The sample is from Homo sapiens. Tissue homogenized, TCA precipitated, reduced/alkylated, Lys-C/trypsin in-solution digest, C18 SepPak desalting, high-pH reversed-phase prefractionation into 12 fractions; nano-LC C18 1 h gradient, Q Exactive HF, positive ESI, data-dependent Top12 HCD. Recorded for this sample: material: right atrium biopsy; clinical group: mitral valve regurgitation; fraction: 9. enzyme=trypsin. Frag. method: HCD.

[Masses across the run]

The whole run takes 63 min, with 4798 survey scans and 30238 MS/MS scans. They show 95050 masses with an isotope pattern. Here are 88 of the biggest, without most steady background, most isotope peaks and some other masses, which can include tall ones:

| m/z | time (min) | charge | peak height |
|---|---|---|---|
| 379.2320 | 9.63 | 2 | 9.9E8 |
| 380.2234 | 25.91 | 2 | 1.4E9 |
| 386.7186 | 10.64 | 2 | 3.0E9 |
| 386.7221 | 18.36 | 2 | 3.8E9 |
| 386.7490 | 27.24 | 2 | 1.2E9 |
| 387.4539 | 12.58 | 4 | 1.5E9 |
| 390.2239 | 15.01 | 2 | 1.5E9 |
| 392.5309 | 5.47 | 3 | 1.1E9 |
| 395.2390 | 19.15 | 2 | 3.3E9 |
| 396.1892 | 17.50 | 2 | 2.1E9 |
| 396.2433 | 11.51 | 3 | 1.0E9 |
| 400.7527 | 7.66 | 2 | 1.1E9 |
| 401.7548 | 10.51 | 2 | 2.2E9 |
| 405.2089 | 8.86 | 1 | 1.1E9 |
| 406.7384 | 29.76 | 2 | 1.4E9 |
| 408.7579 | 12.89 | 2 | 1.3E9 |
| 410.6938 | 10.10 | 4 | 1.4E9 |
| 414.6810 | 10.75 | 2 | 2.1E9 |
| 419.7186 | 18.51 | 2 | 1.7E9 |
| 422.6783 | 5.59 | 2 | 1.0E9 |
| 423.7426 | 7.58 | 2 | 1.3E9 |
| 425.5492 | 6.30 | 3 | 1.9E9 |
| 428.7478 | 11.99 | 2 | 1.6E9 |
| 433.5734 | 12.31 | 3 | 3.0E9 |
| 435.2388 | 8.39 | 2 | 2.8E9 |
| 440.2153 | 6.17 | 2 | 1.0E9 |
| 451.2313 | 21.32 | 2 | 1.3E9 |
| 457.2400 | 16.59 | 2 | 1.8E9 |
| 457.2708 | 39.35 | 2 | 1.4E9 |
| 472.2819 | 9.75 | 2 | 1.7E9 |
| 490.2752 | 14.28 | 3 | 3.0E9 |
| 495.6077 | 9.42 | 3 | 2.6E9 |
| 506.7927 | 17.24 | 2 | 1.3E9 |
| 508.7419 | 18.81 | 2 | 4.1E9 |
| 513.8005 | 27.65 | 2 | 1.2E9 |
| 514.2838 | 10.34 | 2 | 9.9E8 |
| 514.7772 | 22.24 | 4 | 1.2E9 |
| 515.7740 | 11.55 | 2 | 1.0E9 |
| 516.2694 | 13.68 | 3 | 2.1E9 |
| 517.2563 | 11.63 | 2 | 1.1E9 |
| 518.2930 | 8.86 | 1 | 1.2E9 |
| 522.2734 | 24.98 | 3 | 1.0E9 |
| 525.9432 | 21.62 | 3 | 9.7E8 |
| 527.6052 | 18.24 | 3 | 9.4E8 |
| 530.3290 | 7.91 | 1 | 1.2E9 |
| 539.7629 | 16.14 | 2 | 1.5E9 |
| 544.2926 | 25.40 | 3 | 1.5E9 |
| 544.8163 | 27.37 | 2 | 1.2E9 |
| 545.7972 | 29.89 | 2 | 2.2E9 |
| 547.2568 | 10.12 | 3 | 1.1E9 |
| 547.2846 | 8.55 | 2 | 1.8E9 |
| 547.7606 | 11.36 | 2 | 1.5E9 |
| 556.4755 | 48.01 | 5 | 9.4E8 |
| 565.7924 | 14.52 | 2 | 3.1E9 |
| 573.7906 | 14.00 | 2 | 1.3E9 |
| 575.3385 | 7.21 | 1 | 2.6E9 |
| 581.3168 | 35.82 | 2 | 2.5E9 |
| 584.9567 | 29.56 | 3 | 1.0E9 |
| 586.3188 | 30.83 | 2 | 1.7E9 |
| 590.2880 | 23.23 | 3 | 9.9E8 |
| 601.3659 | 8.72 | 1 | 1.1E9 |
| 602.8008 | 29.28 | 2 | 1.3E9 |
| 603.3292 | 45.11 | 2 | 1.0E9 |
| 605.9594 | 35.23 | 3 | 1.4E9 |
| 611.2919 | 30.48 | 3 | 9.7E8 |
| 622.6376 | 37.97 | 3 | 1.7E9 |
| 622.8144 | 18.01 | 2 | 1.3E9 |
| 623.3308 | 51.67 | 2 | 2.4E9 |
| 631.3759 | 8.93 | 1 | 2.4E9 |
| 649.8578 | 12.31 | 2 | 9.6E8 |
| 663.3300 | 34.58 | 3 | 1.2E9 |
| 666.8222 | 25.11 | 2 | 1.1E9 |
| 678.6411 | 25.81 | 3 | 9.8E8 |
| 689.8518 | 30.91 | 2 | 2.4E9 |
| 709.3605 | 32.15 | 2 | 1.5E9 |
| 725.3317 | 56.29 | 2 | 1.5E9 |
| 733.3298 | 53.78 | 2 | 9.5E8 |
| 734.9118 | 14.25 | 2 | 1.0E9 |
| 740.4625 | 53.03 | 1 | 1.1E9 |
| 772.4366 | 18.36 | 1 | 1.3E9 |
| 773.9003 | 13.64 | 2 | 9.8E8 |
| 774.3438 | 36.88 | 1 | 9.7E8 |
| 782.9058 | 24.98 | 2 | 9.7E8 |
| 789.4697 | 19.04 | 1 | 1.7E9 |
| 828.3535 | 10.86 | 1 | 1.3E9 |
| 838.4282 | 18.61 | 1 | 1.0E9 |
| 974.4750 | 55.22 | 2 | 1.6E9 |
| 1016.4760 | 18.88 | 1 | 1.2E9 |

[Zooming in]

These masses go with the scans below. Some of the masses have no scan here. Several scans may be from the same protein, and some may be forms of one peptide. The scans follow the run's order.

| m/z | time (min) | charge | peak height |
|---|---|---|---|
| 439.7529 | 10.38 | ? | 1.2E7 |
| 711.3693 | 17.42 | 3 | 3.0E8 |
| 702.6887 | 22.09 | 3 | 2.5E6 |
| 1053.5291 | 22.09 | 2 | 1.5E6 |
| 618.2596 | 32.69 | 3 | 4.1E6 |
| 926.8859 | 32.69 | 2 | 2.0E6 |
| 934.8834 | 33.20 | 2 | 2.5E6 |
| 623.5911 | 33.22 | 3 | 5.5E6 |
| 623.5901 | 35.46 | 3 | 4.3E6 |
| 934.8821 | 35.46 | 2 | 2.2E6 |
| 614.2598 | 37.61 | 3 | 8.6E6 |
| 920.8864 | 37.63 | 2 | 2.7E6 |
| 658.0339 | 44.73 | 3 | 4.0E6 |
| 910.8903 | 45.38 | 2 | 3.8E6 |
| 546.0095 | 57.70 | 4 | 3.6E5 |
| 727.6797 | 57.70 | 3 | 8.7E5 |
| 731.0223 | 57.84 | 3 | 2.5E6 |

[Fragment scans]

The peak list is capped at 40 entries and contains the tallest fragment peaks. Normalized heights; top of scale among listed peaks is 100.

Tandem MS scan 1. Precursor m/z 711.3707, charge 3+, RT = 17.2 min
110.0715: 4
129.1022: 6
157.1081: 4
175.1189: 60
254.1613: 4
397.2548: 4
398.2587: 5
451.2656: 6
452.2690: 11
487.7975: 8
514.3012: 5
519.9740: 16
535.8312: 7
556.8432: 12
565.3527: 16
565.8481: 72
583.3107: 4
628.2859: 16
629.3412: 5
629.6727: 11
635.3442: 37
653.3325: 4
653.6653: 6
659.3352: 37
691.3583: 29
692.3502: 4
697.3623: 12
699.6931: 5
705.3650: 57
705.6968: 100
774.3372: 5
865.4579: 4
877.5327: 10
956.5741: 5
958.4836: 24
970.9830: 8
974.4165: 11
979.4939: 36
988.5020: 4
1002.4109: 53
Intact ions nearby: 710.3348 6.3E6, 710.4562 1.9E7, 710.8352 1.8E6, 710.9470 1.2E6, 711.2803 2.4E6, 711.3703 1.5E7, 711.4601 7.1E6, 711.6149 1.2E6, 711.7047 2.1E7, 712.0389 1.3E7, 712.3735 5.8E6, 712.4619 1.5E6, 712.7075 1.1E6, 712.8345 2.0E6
Matches:
1. (ac)-ADGSSDAAREPRPAPAPIRR (prob. 0.60)
2. another sequence or form (prob. 0.40)
Peak assignments:
110.0715: 4 ?
129.1022: 6 ?
157.1081: 4 y1-H2O+
175.1189: 60 y1+
254.1613: 4 internal PR
397.2548: 4 ?
398.2587: 5 ?
451.2656: 6 ?
452.2690: 11 ?
487.7975: 8 ?
514.3012: 5 ?
519.9740: 16 ?
535.8312: 7 ?
556.8432: 12 ?
565.3527: 16 ?
565.8481: 72 y10++
583.3107: 4 ?
628.2859: 16 b12++
629.3412: 5 ?
629.6727: 11 ?
635.3442: 37 y18+++
653.3325: 4 ?
653.6653: 6 ?
659.3352: 37 ?
691.3583: 29 ?
692.3502: 4 ?
697.3623: 12 ?
699.6931: 5 ?
705.3650: 57 precursor-H2O+++
705.6968: 100 precursor-NH3+++
774.3372: 5 ?
865.4579: 4 ?
877.5327: 10 y8+
956.5741: 5 ?
958.4836: 24 ?
970.9830: 8 b19-NH3++
974.4165: 11 a10+
979.4939: 36 b19++
988.5020: 4 ?
1002.4109: 53 b10+

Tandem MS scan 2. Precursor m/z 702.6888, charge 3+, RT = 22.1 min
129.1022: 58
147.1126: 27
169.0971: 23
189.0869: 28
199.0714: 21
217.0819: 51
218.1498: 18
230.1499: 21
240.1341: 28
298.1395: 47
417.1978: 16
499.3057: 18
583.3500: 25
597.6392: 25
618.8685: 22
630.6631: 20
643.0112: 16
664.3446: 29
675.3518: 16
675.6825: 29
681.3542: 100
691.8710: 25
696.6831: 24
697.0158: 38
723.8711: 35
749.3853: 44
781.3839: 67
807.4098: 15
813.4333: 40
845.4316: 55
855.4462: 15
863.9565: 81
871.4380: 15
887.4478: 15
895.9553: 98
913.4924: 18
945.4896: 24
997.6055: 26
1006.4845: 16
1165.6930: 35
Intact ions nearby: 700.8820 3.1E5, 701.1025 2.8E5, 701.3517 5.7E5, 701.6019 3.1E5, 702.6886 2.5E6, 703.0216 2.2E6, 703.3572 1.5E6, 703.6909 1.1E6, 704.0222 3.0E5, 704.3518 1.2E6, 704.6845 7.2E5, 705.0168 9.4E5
Matches:
1. DTVTKDNGIRPSSLEQM(ox)AK (prob. 0.99)
Peak assignments:
129.1022: 58 y1-H2O+
147.1126: 27 y1+
169.0971: 23 ?
189.0869: 28 a2+
199.0714: 21 b2-H2O+
217.0819: 51 b2+
218.1498: 18 y2+
230.1499: 21 internal TK
240.1341: 28 ?
298.1395: 47 b3-H2O+
417.1978: 16 b4+
499.3057: 18 ?
583.3500: 25 ?
597.6392: 25 y16+++
618.8685: 22 ?
630.6631: 20 y17+++
643.0112: 16 ?
664.3446: 29 y18+++
675.3518: 16 ?
675.6825: 29 ?
681.3542: 100 precursor-CH4SO+++
691.8710: 25 y13-CH4SO++
696.6831: 24 precursor-H2O+++
697.0158: 38 precursor-NH3+++
723.8711: 35 y13++
749.3853: 44 y14-CH4SO++
781.3839: 67 y14++
807.4098: 15 b15++
813.4333: 40 y15-CH4SO++
845.4316: 55 y15++
855.4462: 15 ?
863.9565: 81 y16-CH4SO++
871.4380: 15 b16++
887.4478: 15 y16-NH3++
895.9553: 98 y16++
913.4924: 18 y17-CH4SO++
945.4896: 24 y17++
997.6055: 26 ?
1006.4845: 16 y9+
1165.6930: 35 ?

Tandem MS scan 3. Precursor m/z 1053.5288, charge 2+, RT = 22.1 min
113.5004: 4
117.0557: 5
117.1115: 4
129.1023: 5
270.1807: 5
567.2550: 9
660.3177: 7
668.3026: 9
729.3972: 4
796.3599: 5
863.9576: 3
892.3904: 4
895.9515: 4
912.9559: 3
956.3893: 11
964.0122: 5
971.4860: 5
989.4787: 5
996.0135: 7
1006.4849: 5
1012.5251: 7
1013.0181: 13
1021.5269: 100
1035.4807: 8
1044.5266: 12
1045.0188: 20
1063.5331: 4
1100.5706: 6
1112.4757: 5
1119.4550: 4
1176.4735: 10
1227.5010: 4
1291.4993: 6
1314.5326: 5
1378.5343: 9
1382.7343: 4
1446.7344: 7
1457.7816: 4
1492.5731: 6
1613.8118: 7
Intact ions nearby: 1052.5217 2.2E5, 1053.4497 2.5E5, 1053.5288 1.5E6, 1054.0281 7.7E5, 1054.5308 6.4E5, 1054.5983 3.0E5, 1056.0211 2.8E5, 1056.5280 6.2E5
Matches:
1. DTVTKDNGIRPSSLEQM(ox)AK (prob. 0.90)
Peak assignments:
113.5004: 4 ?
117.0557: 5 ?
117.1115: 4 ?
129.1023: 5 y1-H2O+
270.1807: 5 ?
567.2550: 9 ?
660.3177: 7 b6+
668.3026: 9 ?
729.3972: 4 ?
796.3599: 5 ?
863.9576: 3 y16-CH4SO++
892.3904: 4 ?
895.9515: 4 y16++
912.9559: 3 ?
956.3893: 11 ?
964.0122: 5 y18-CH4SO++
971.4860: 5 ?
989.4787: 5 ?
996.0135: 7 y18++
1006.4849: 5 y9+
1012.5251: 7 ?
1013.0181: 13 ?
1021.5269: 100 precursor-CH4SO++
1035.4807: 8 ?
1044.5266: 12 precursor-H2O++
1045.0188: 20 precursor-NH3++
1063.5331: 4 ?
1100.5706: 6 b10+
1112.4757: 5 ?
1119.4550: 4 ?
1176.4735: 10 ?
1227.5010: 4 ?
1291.4993: 6 ?
1314.5326: 5 ?
1378.5343: 9 ?
1382.7343: 4 y13-CH4SO+
1446.7344: 7 y13+
1457.7816: 4 ?
1492.5731: 6 ?
1613.8118: 7 b15+

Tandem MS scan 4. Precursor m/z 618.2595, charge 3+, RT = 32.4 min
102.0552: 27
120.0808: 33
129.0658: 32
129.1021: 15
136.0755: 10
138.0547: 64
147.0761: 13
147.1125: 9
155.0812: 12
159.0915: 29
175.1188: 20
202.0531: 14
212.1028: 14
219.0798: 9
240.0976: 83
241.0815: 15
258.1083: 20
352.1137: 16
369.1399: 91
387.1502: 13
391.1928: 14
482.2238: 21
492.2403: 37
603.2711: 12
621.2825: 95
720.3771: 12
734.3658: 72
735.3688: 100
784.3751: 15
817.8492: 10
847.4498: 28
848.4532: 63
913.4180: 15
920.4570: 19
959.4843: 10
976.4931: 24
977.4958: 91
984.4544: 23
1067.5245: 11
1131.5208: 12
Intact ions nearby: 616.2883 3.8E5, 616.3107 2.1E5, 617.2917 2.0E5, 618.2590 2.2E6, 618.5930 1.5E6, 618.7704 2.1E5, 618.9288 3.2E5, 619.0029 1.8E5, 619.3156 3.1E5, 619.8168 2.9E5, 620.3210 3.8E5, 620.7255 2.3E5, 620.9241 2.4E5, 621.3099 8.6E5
Matches:
1. AM(ox)DSDWFAENYM(ox)GRK (prob. 0.90)
Peak assignments:
102.0552: 27 imm. E
120.0808: 33 imm. F
129.0658: 32 ?
129.1021: 15 y1-H2O+
136.0755: 10 imm. Y
138.0547: 64 ?
147.0761: 13 ?
147.1125: 9 y1+
155.0812: 12 b2-CH4SO+
159.0915: 29 imm. W
175.1188: 20 ?
202.0531: 14 ?
212.1028: 14 ?
219.0798: 9 b2+
240.0976: 83 ?
241.0815: 15 ?
258.1083: 20 ?
352.1137: 16 ?
369.1399: 91 ?
387.1502: 13 ?
391.1928: 14 ?
482.2238: 21 ?
492.2403: 37 ?
603.2711: 12 ?
621.2825: 95 ?
720.3771: 12 y6-CH4SO+
734.3658: 72 ?
735.3688: 100 ?
784.3751: 15 y6+
817.8492: 10 y13++
847.4498: 28 ?
848.4532: 63 ?
913.4180: 15 y7+
920.4570: 19 y8-CH4SO+
959.4843: 10 ?
976.4931: 24 ?
977.4958: 91 ?
984.4544: 23 y8+
1067.5245: 11 y9-CH4SO+
1131.5208: 12 y9+

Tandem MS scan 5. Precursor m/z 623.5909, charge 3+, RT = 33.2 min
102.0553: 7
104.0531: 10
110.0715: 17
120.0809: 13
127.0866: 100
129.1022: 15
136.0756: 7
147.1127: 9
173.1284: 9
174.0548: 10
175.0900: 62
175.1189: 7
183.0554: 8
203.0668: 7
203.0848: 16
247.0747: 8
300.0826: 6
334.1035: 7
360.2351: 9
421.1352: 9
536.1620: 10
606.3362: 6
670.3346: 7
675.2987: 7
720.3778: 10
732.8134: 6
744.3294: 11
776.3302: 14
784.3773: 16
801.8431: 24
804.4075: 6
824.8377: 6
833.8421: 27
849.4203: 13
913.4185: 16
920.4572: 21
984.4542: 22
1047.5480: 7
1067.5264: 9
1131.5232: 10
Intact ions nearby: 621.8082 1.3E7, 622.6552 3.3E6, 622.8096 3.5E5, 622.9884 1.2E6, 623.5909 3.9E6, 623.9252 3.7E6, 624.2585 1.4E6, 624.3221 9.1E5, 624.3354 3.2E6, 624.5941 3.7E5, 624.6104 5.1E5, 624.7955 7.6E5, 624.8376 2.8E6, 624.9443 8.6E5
Compared with scan 4, this peptide measures about 15.99 Da heavier. Recurring here: scan 4's y1+, y6+, y7+, y8+ and y9+.
Matches:
1. AMDSDW(diox)FAENYM(ox)GRK (prob. 0.90)
Peak assignments:
102.0553: 7 imm. E
104.0531: 10 imm. M
110.0715: 17 ?
120.0809: 13 imm. F
127.0866: 100 ?
129.1022: 15 y1-H2O+
136.0756: 7 imm. Y
147.1127: 9 y1+
173.1284: 9 ?
174.0548: 10 ?
175.0900: 62 a2+
175.1189: 7 ?
183.0554: 8 ?
203.0668: 7 internal DS
203.0848: 16 b2+
247.0747: 8 internal MD
300.0826: 6 ?
334.1035: 7 internal DW(diox)
360.2351: 9 y3+
421.1352: 9 internal SDW(diox)
536.1620: 10 internal DSDW(diox)
606.3362: 6 y5-CH4SO+
670.3346: 7 y5+
675.2987: 7 y10++
720.3778: 10 y6-CH4SO+
732.8134: 6 y11++
744.3294: 11 y12-CH4SO++
776.3302: 14 y12++
784.3773: 16 y6+
801.8431: 24 y13-CH4SO++
804.4075: 6 ?
824.8377: 6 y13-H2O++
833.8421: 27 y13++
849.4203: 13 y7-CH4SO+
913.4185: 16 y7+
920.4572: 21 y8-CH4SO+
984.4542: 22 y8+
1047.5480: 7 ?
1067.5264: 9 y9-CH4SO+
1131.5232: 10 y9+

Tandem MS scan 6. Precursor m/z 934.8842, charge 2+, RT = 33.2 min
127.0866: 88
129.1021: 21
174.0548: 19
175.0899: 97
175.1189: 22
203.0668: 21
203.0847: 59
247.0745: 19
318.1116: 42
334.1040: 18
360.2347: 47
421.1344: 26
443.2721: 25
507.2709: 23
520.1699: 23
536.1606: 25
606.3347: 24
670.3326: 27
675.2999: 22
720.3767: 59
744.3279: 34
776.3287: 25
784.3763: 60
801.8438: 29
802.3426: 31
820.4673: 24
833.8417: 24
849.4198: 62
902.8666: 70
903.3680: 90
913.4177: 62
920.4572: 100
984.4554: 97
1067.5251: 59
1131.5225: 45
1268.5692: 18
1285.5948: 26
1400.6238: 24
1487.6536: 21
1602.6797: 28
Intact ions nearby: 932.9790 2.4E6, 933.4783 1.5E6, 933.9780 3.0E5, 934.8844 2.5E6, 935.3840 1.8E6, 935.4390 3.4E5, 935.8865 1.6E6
Same neutral mass as scan 5, in a different charge state and at about the same time. Shared peaks include that scan's y5+, y6+, y7+, y8+, y9+, y10++, y12++ and y13++.
Matches:
1. AMDSDW(diox)FAENYM(ox)GRK (prob. 0.90)
Peak assignments:
127.0866: 88 ?
129.1021: 21 y1-H2O+
174.0548: 19 ?
175.0899: 97 a2+
175.1189: 22 ?
203.0668: 21 internal DS
203.0847: 59 b2+
247.0745: 19 internal MD
318.1116: 42 b3+
334.1040: 18 internal DW(diox)
360.2347: 47 y3+
421.1344: 26 internal SDW(diox)
443.2721: 25 y4-CH4SO+
507.2709: 23 y4+
520.1699: 23 b5+
536.1606: 25 internal DSDW(diox)
606.3347: 24 y5-CH4SO+
670.3326: 27 y5+
675.2999: 22 y10++
720.3767: 59 y6-CH4SO+
744.3279: 34 y12-CH4SO++
776.3287: 25 y12++
784.3763: 60 y6+
801.8438: 29 y13-CH4SO++
802.3426: 31 y13-CH4SO++ iso1
820.4673: 24 ?
833.8417: 24 y13++
849.4198: 62 y7-CH4SO+
902.8666: 70 ?
903.3680: 90 ?
913.4177: 62 y7+
920.4572: 100 y8-CH4SO+
984.4554: 97 y8+
1067.5251: 59 y9-CH4SO+
1131.5225: 45 y9+
1268.5692: 18 ?
1285.5948: 26 y10-CH4SO+
1400.6238: 24 y11-CH4SO+
1487.6536: 21 y12-CH4SO+
1602.6797: 28 y13-CH4SO+

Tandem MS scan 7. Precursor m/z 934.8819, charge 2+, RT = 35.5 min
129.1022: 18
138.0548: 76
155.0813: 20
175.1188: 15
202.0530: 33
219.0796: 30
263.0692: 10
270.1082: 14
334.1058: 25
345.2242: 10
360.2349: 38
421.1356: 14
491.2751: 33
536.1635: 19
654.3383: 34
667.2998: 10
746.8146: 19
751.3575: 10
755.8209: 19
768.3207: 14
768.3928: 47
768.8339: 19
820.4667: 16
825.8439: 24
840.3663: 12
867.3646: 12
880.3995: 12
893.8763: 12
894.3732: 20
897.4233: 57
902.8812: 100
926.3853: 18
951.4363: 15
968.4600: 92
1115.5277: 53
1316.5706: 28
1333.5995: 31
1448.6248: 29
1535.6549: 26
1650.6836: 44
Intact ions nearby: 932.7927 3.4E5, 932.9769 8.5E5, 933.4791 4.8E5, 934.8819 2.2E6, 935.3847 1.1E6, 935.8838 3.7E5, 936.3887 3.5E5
Matches:
1. AM(ox)DSDW(diox)FAENYMGRK (prob. 0.90)
Peak assignments:
129.1022: 18 y1-H2O+
138.0548: 76 ?
155.0813: 20 b2-CH4SO+
175.1188: 15 ?
202.0530: 33 ?
219.0796: 30 b2+
263.0692: 10 internal M(ox)D
270.1082: 14 b3-CH4SO+
334.1058: 25 b3+
345.2242: 10 ?
360.2349: 38 y3+
421.1356: 14 b4+
491.2751: 33 y4+
536.1635: 19 b5+
654.3383: 34 y5+
667.2998: 10 y10++
746.8146: 19 ?
751.3575: 10 y6-NH3+
755.8209: 19 ?
768.3207: 14 ?
768.3928: 47 ?
768.8339: 19 ?
820.4667: 16 ?
825.8439: 24 y13++
840.3663: 12 ?
867.3646: 12 ?
880.3995: 12 y7-NH3+
893.8763: 12 ?
894.3732: 20 ?
897.4233: 57 y7+
902.8812: 100 precursor-CH4SO++
926.3853: 18 ?
951.4363: 15 y8-NH3+
968.4600: 92 y8+
1115.5277: 53 y9+
1316.5706: 28 y10-NH3+
1333.5995: 31 y10+
1448.6248: 29 y11+
1535.6549: 26 y12+
1650.6836: 44 y13+

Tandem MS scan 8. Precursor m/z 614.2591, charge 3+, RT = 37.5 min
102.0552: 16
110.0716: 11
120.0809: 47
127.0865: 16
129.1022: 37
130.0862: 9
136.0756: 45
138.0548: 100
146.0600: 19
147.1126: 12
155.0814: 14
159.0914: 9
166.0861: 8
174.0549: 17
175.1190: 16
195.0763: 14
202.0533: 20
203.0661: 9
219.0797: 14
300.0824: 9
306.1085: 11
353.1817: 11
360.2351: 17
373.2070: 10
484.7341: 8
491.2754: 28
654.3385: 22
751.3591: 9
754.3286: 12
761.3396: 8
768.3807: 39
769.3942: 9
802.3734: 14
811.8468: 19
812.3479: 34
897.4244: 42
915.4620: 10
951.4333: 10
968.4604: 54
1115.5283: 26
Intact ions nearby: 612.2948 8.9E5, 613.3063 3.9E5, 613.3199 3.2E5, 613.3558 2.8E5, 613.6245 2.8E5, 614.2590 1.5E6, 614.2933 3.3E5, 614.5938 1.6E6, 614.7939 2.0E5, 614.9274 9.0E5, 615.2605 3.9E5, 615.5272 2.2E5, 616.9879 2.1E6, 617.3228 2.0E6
Relative to scan 4, the neutral mass is about 12.00 Da lighter. Shared peaks include scan 4's b2+ and y1+. Shifted by that mass, divided by the ion's charge: scan 4's y13++ to 811.8468.
Matches:
1. AM(ox)DSDW(kyn)FAENYMGRK (prob. 0.85)
2. another sequence or form (prob. 0.15)
Peak assignments:
102.0552: 16 imm. E
110.0716: 11 ?
120.0809: 47 imm. F
127.0865: 16 ?
129.1022: 37 y1-H2O+
130.0862: 9 y1-NH3+
136.0756: 45 imm. Y
138.0548: 100 ?
146.0600: 19 ?
147.1126: 12 y1+
155.0814: 14 b2-CH4SO+
159.0914: 9 imm. W
166.0861: 8 ?
174.0549: 17 ?
175.1190: 16 ?
195.0763: 14 ?
202.0533: 20 ?
203.0661: 9 internal DS
219.0797: 14 b2+
300.0824: 9 ?
306.1085: 11 a3+
353.1817: 11 ?
360.2351: 17 y3+
373.2070: 10 ?
484.7341: 8 y8++
491.2754: 28 y4+
654.3385: 22 y5+
751.3591: 9 y6-NH3+
754.3286: 12 y12++
761.3396: 8 ?
768.3807: 39 y6+
769.3942: 9 ?
802.3734: 14 ?
811.8468: 19 y13++
812.3479: 34 y13++ iso1
897.4244: 42 y7+
915.4620: 10 ?
951.4333: 10 y8-NH3+
968.4604: 54 y8+
1115.5283: 26 y9+

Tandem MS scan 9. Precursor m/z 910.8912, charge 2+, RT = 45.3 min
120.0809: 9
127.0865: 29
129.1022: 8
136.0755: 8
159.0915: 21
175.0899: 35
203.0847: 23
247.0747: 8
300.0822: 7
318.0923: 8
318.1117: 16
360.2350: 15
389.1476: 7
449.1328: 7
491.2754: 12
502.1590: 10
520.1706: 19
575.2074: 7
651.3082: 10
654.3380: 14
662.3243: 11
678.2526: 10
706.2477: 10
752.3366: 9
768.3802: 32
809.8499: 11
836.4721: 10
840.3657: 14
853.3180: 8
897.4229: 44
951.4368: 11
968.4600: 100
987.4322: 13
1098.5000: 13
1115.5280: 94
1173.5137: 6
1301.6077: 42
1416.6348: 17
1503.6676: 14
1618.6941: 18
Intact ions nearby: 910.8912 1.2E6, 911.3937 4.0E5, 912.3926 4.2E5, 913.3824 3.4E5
Compared with scan 8, the neutral mass is about 19.99 Da lighter. Shared peaks include that scan's y3+, y4+, y5+, y6+, y7+, y8+ and y9+.
Matches:
1. AMDSDWFAENYMGRK (prob. 0.99)
Peak assignments:
120.0809: 9 imm. F
127.0865: 29 ?
129.1022: 8 y1-H2O+
136.0755: 8 imm. Y
159.0915: 21 imm. W
175.0899: 35 a2+
203.0847: 23 b2+
247.0747: 8 internal MD
300.0822: 7 internal DSD-H2O
318.0923: 8 internal DSD
318.1117: 16 b3+
360.2350: 15 y3+
389.1476: 7 internal SDW
449.1328: 7 internal MDSD
491.2754: 12 y4+
502.1590: 10 b5-H2O+
520.1706: 19 b5+
575.2074: 7 ?
651.3082: 10 y10++
654.3380: 14 y5+
662.3243: 11 ?
678.2526: 10 a6+
706.2477: 10 b6+
752.3366: 9 y12++
768.3802: 32 y6+
809.8499: 11 y13++
836.4721: 10 ?
840.3657: 14 ?
853.3180: 8 b7+
897.4229: 44 y7+
951.4368: 11 y8-NH3+
968.4600: 100 y8+
987.4322: 13 ?
1098.5000: 13 y9-NH3+
1115.5280: 94 y9+
1173.5137: 6 ?
1301.6077: 42 y10+
1416.6348: 17 y11+
1503.6676: 14 y12+
1618.6941: 18 y13+

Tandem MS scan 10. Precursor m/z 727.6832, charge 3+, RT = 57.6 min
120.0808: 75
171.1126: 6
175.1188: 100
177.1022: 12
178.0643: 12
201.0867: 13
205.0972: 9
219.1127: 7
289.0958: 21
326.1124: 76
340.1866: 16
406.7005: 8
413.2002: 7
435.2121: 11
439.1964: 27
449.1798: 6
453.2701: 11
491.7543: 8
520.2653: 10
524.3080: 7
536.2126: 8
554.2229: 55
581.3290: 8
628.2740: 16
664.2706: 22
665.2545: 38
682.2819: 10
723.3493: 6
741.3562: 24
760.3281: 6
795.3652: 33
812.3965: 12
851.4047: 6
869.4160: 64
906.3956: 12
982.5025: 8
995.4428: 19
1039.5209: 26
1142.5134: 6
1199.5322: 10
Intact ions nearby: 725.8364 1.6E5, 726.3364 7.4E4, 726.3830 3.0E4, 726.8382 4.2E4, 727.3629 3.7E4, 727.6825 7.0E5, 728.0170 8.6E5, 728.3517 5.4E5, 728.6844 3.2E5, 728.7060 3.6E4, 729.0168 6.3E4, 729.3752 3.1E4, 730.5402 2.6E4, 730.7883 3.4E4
Matches:
1. C(cam)QPLELAGLGFAELQDLC(triox)R (prob. 0.90)
Peak assignments:
120.0808: 75 imm. F
171.1126: 6 internal GL
175.1188: 100 y1+
177.1022: 12 internal GF-CO
178.0643: 12 ?
201.0867: 13 internal AE
205.0972: 9 internal GF
219.1127: 7 internal FA
289.0958: 21 b2+
326.1124: 76 y2+
340.1866: 16 internal PLE
406.7005: 8 ?
413.2002: 7 ?
435.2121: 11 ?
439.1964: 27 y3+
449.1798: 6 ?
453.2701: 11 internal PLEL
491.7543: 8 ?
520.2653: 10 ?
524.3080: 7 internal PLELA
536.2126: 8 y4-H2O+
554.2229: 55 y4+
581.3290: 8 internal PLELAG
628.2740: 16 b5+
664.2706: 22 y5-H2O+
665.2545: 38 y5-NH3+
682.2819: 10 y5+
723.3493: 6 b6-H2O+
741.3562: 24 b6+
760.3281: 6 ?
795.3652: 33 y6+
812.3965: 12 b7+
851.4047: 6 b8-H2O+
869.4160: 64 b8+
906.3956: 12 y7-H2O+
982.5025: 8 b9+
995.4428: 19 y8+
1039.5209: 26 b10+
1142.5134: 6 y9+
1199.5322: 10 y10+

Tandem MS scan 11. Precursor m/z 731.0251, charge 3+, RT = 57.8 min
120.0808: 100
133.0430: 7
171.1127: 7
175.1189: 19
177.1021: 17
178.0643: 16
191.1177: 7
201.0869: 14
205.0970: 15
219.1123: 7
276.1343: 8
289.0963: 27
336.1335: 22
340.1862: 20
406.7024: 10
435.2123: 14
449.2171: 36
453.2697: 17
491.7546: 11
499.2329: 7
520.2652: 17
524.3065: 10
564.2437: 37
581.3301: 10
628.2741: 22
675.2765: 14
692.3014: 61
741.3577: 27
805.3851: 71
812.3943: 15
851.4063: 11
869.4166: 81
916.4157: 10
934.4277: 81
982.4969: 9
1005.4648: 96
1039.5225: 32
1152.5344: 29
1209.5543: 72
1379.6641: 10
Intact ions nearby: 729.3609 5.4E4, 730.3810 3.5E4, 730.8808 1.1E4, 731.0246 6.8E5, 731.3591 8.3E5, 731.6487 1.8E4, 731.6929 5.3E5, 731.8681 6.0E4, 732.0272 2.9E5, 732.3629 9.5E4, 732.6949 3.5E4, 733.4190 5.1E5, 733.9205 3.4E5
Matches: not identified

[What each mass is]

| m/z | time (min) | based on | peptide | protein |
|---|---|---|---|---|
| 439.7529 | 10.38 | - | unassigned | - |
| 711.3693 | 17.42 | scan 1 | (ac)-ADGSSDAAREPRPAPAPIRR (uncertain) | TNNI3, if the peptide is right |
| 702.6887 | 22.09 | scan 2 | DTVTKDNGIRPSSLEQM(ox)AK | HADHB |
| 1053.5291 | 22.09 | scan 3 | DTVTKDNGIRPSSLEQM(ox)AK | HADHB |
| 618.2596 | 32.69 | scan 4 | AM(ox)DSDWFAENYM(ox)GRK | HADHB |
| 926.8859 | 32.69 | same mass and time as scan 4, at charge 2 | AM(ox)DSDWFAENYM(ox)GRK | HADHB |
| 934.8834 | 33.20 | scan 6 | AMDSDW(diox)FAENYM(ox)GRK | HADHB |
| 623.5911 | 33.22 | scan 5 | AMDSDW(diox)FAENYM(ox)GRK | HADHB |
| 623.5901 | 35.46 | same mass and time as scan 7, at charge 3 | AM(ox)DSDW(diox)FAENYMGRK | HADHB |
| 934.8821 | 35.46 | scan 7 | AM(ox)DSDW(diox)FAENYMGRK | HADHB |
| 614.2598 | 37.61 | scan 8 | AM(ox)DSDW(kyn)FAENYMGRK | HADHB |
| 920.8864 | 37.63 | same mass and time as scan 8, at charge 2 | AM(ox)DSDW(kyn)FAENYMGRK | HADHB |
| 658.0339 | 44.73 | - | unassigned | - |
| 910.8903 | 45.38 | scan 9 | AMDSDWFAENYMGRK | HADHB |
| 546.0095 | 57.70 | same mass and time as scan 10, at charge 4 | C(cam)QPLELAGLGFAELQDLC(triox)R | TNNI3 |
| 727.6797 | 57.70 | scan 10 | C(cam)QPLELAGLGFAELQDLC(triox)R | TNNI3 |
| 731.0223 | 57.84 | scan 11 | unassigned | - |

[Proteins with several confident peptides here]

- Scans 2, 3, 4, 5, 6, 7, 8 and 9: 2 peptides of Trifunctional enzyme subunit beta, mitochondrial (HADHB, P55084). These scans cover residues 273-291 and 392-406 of its 474 residues.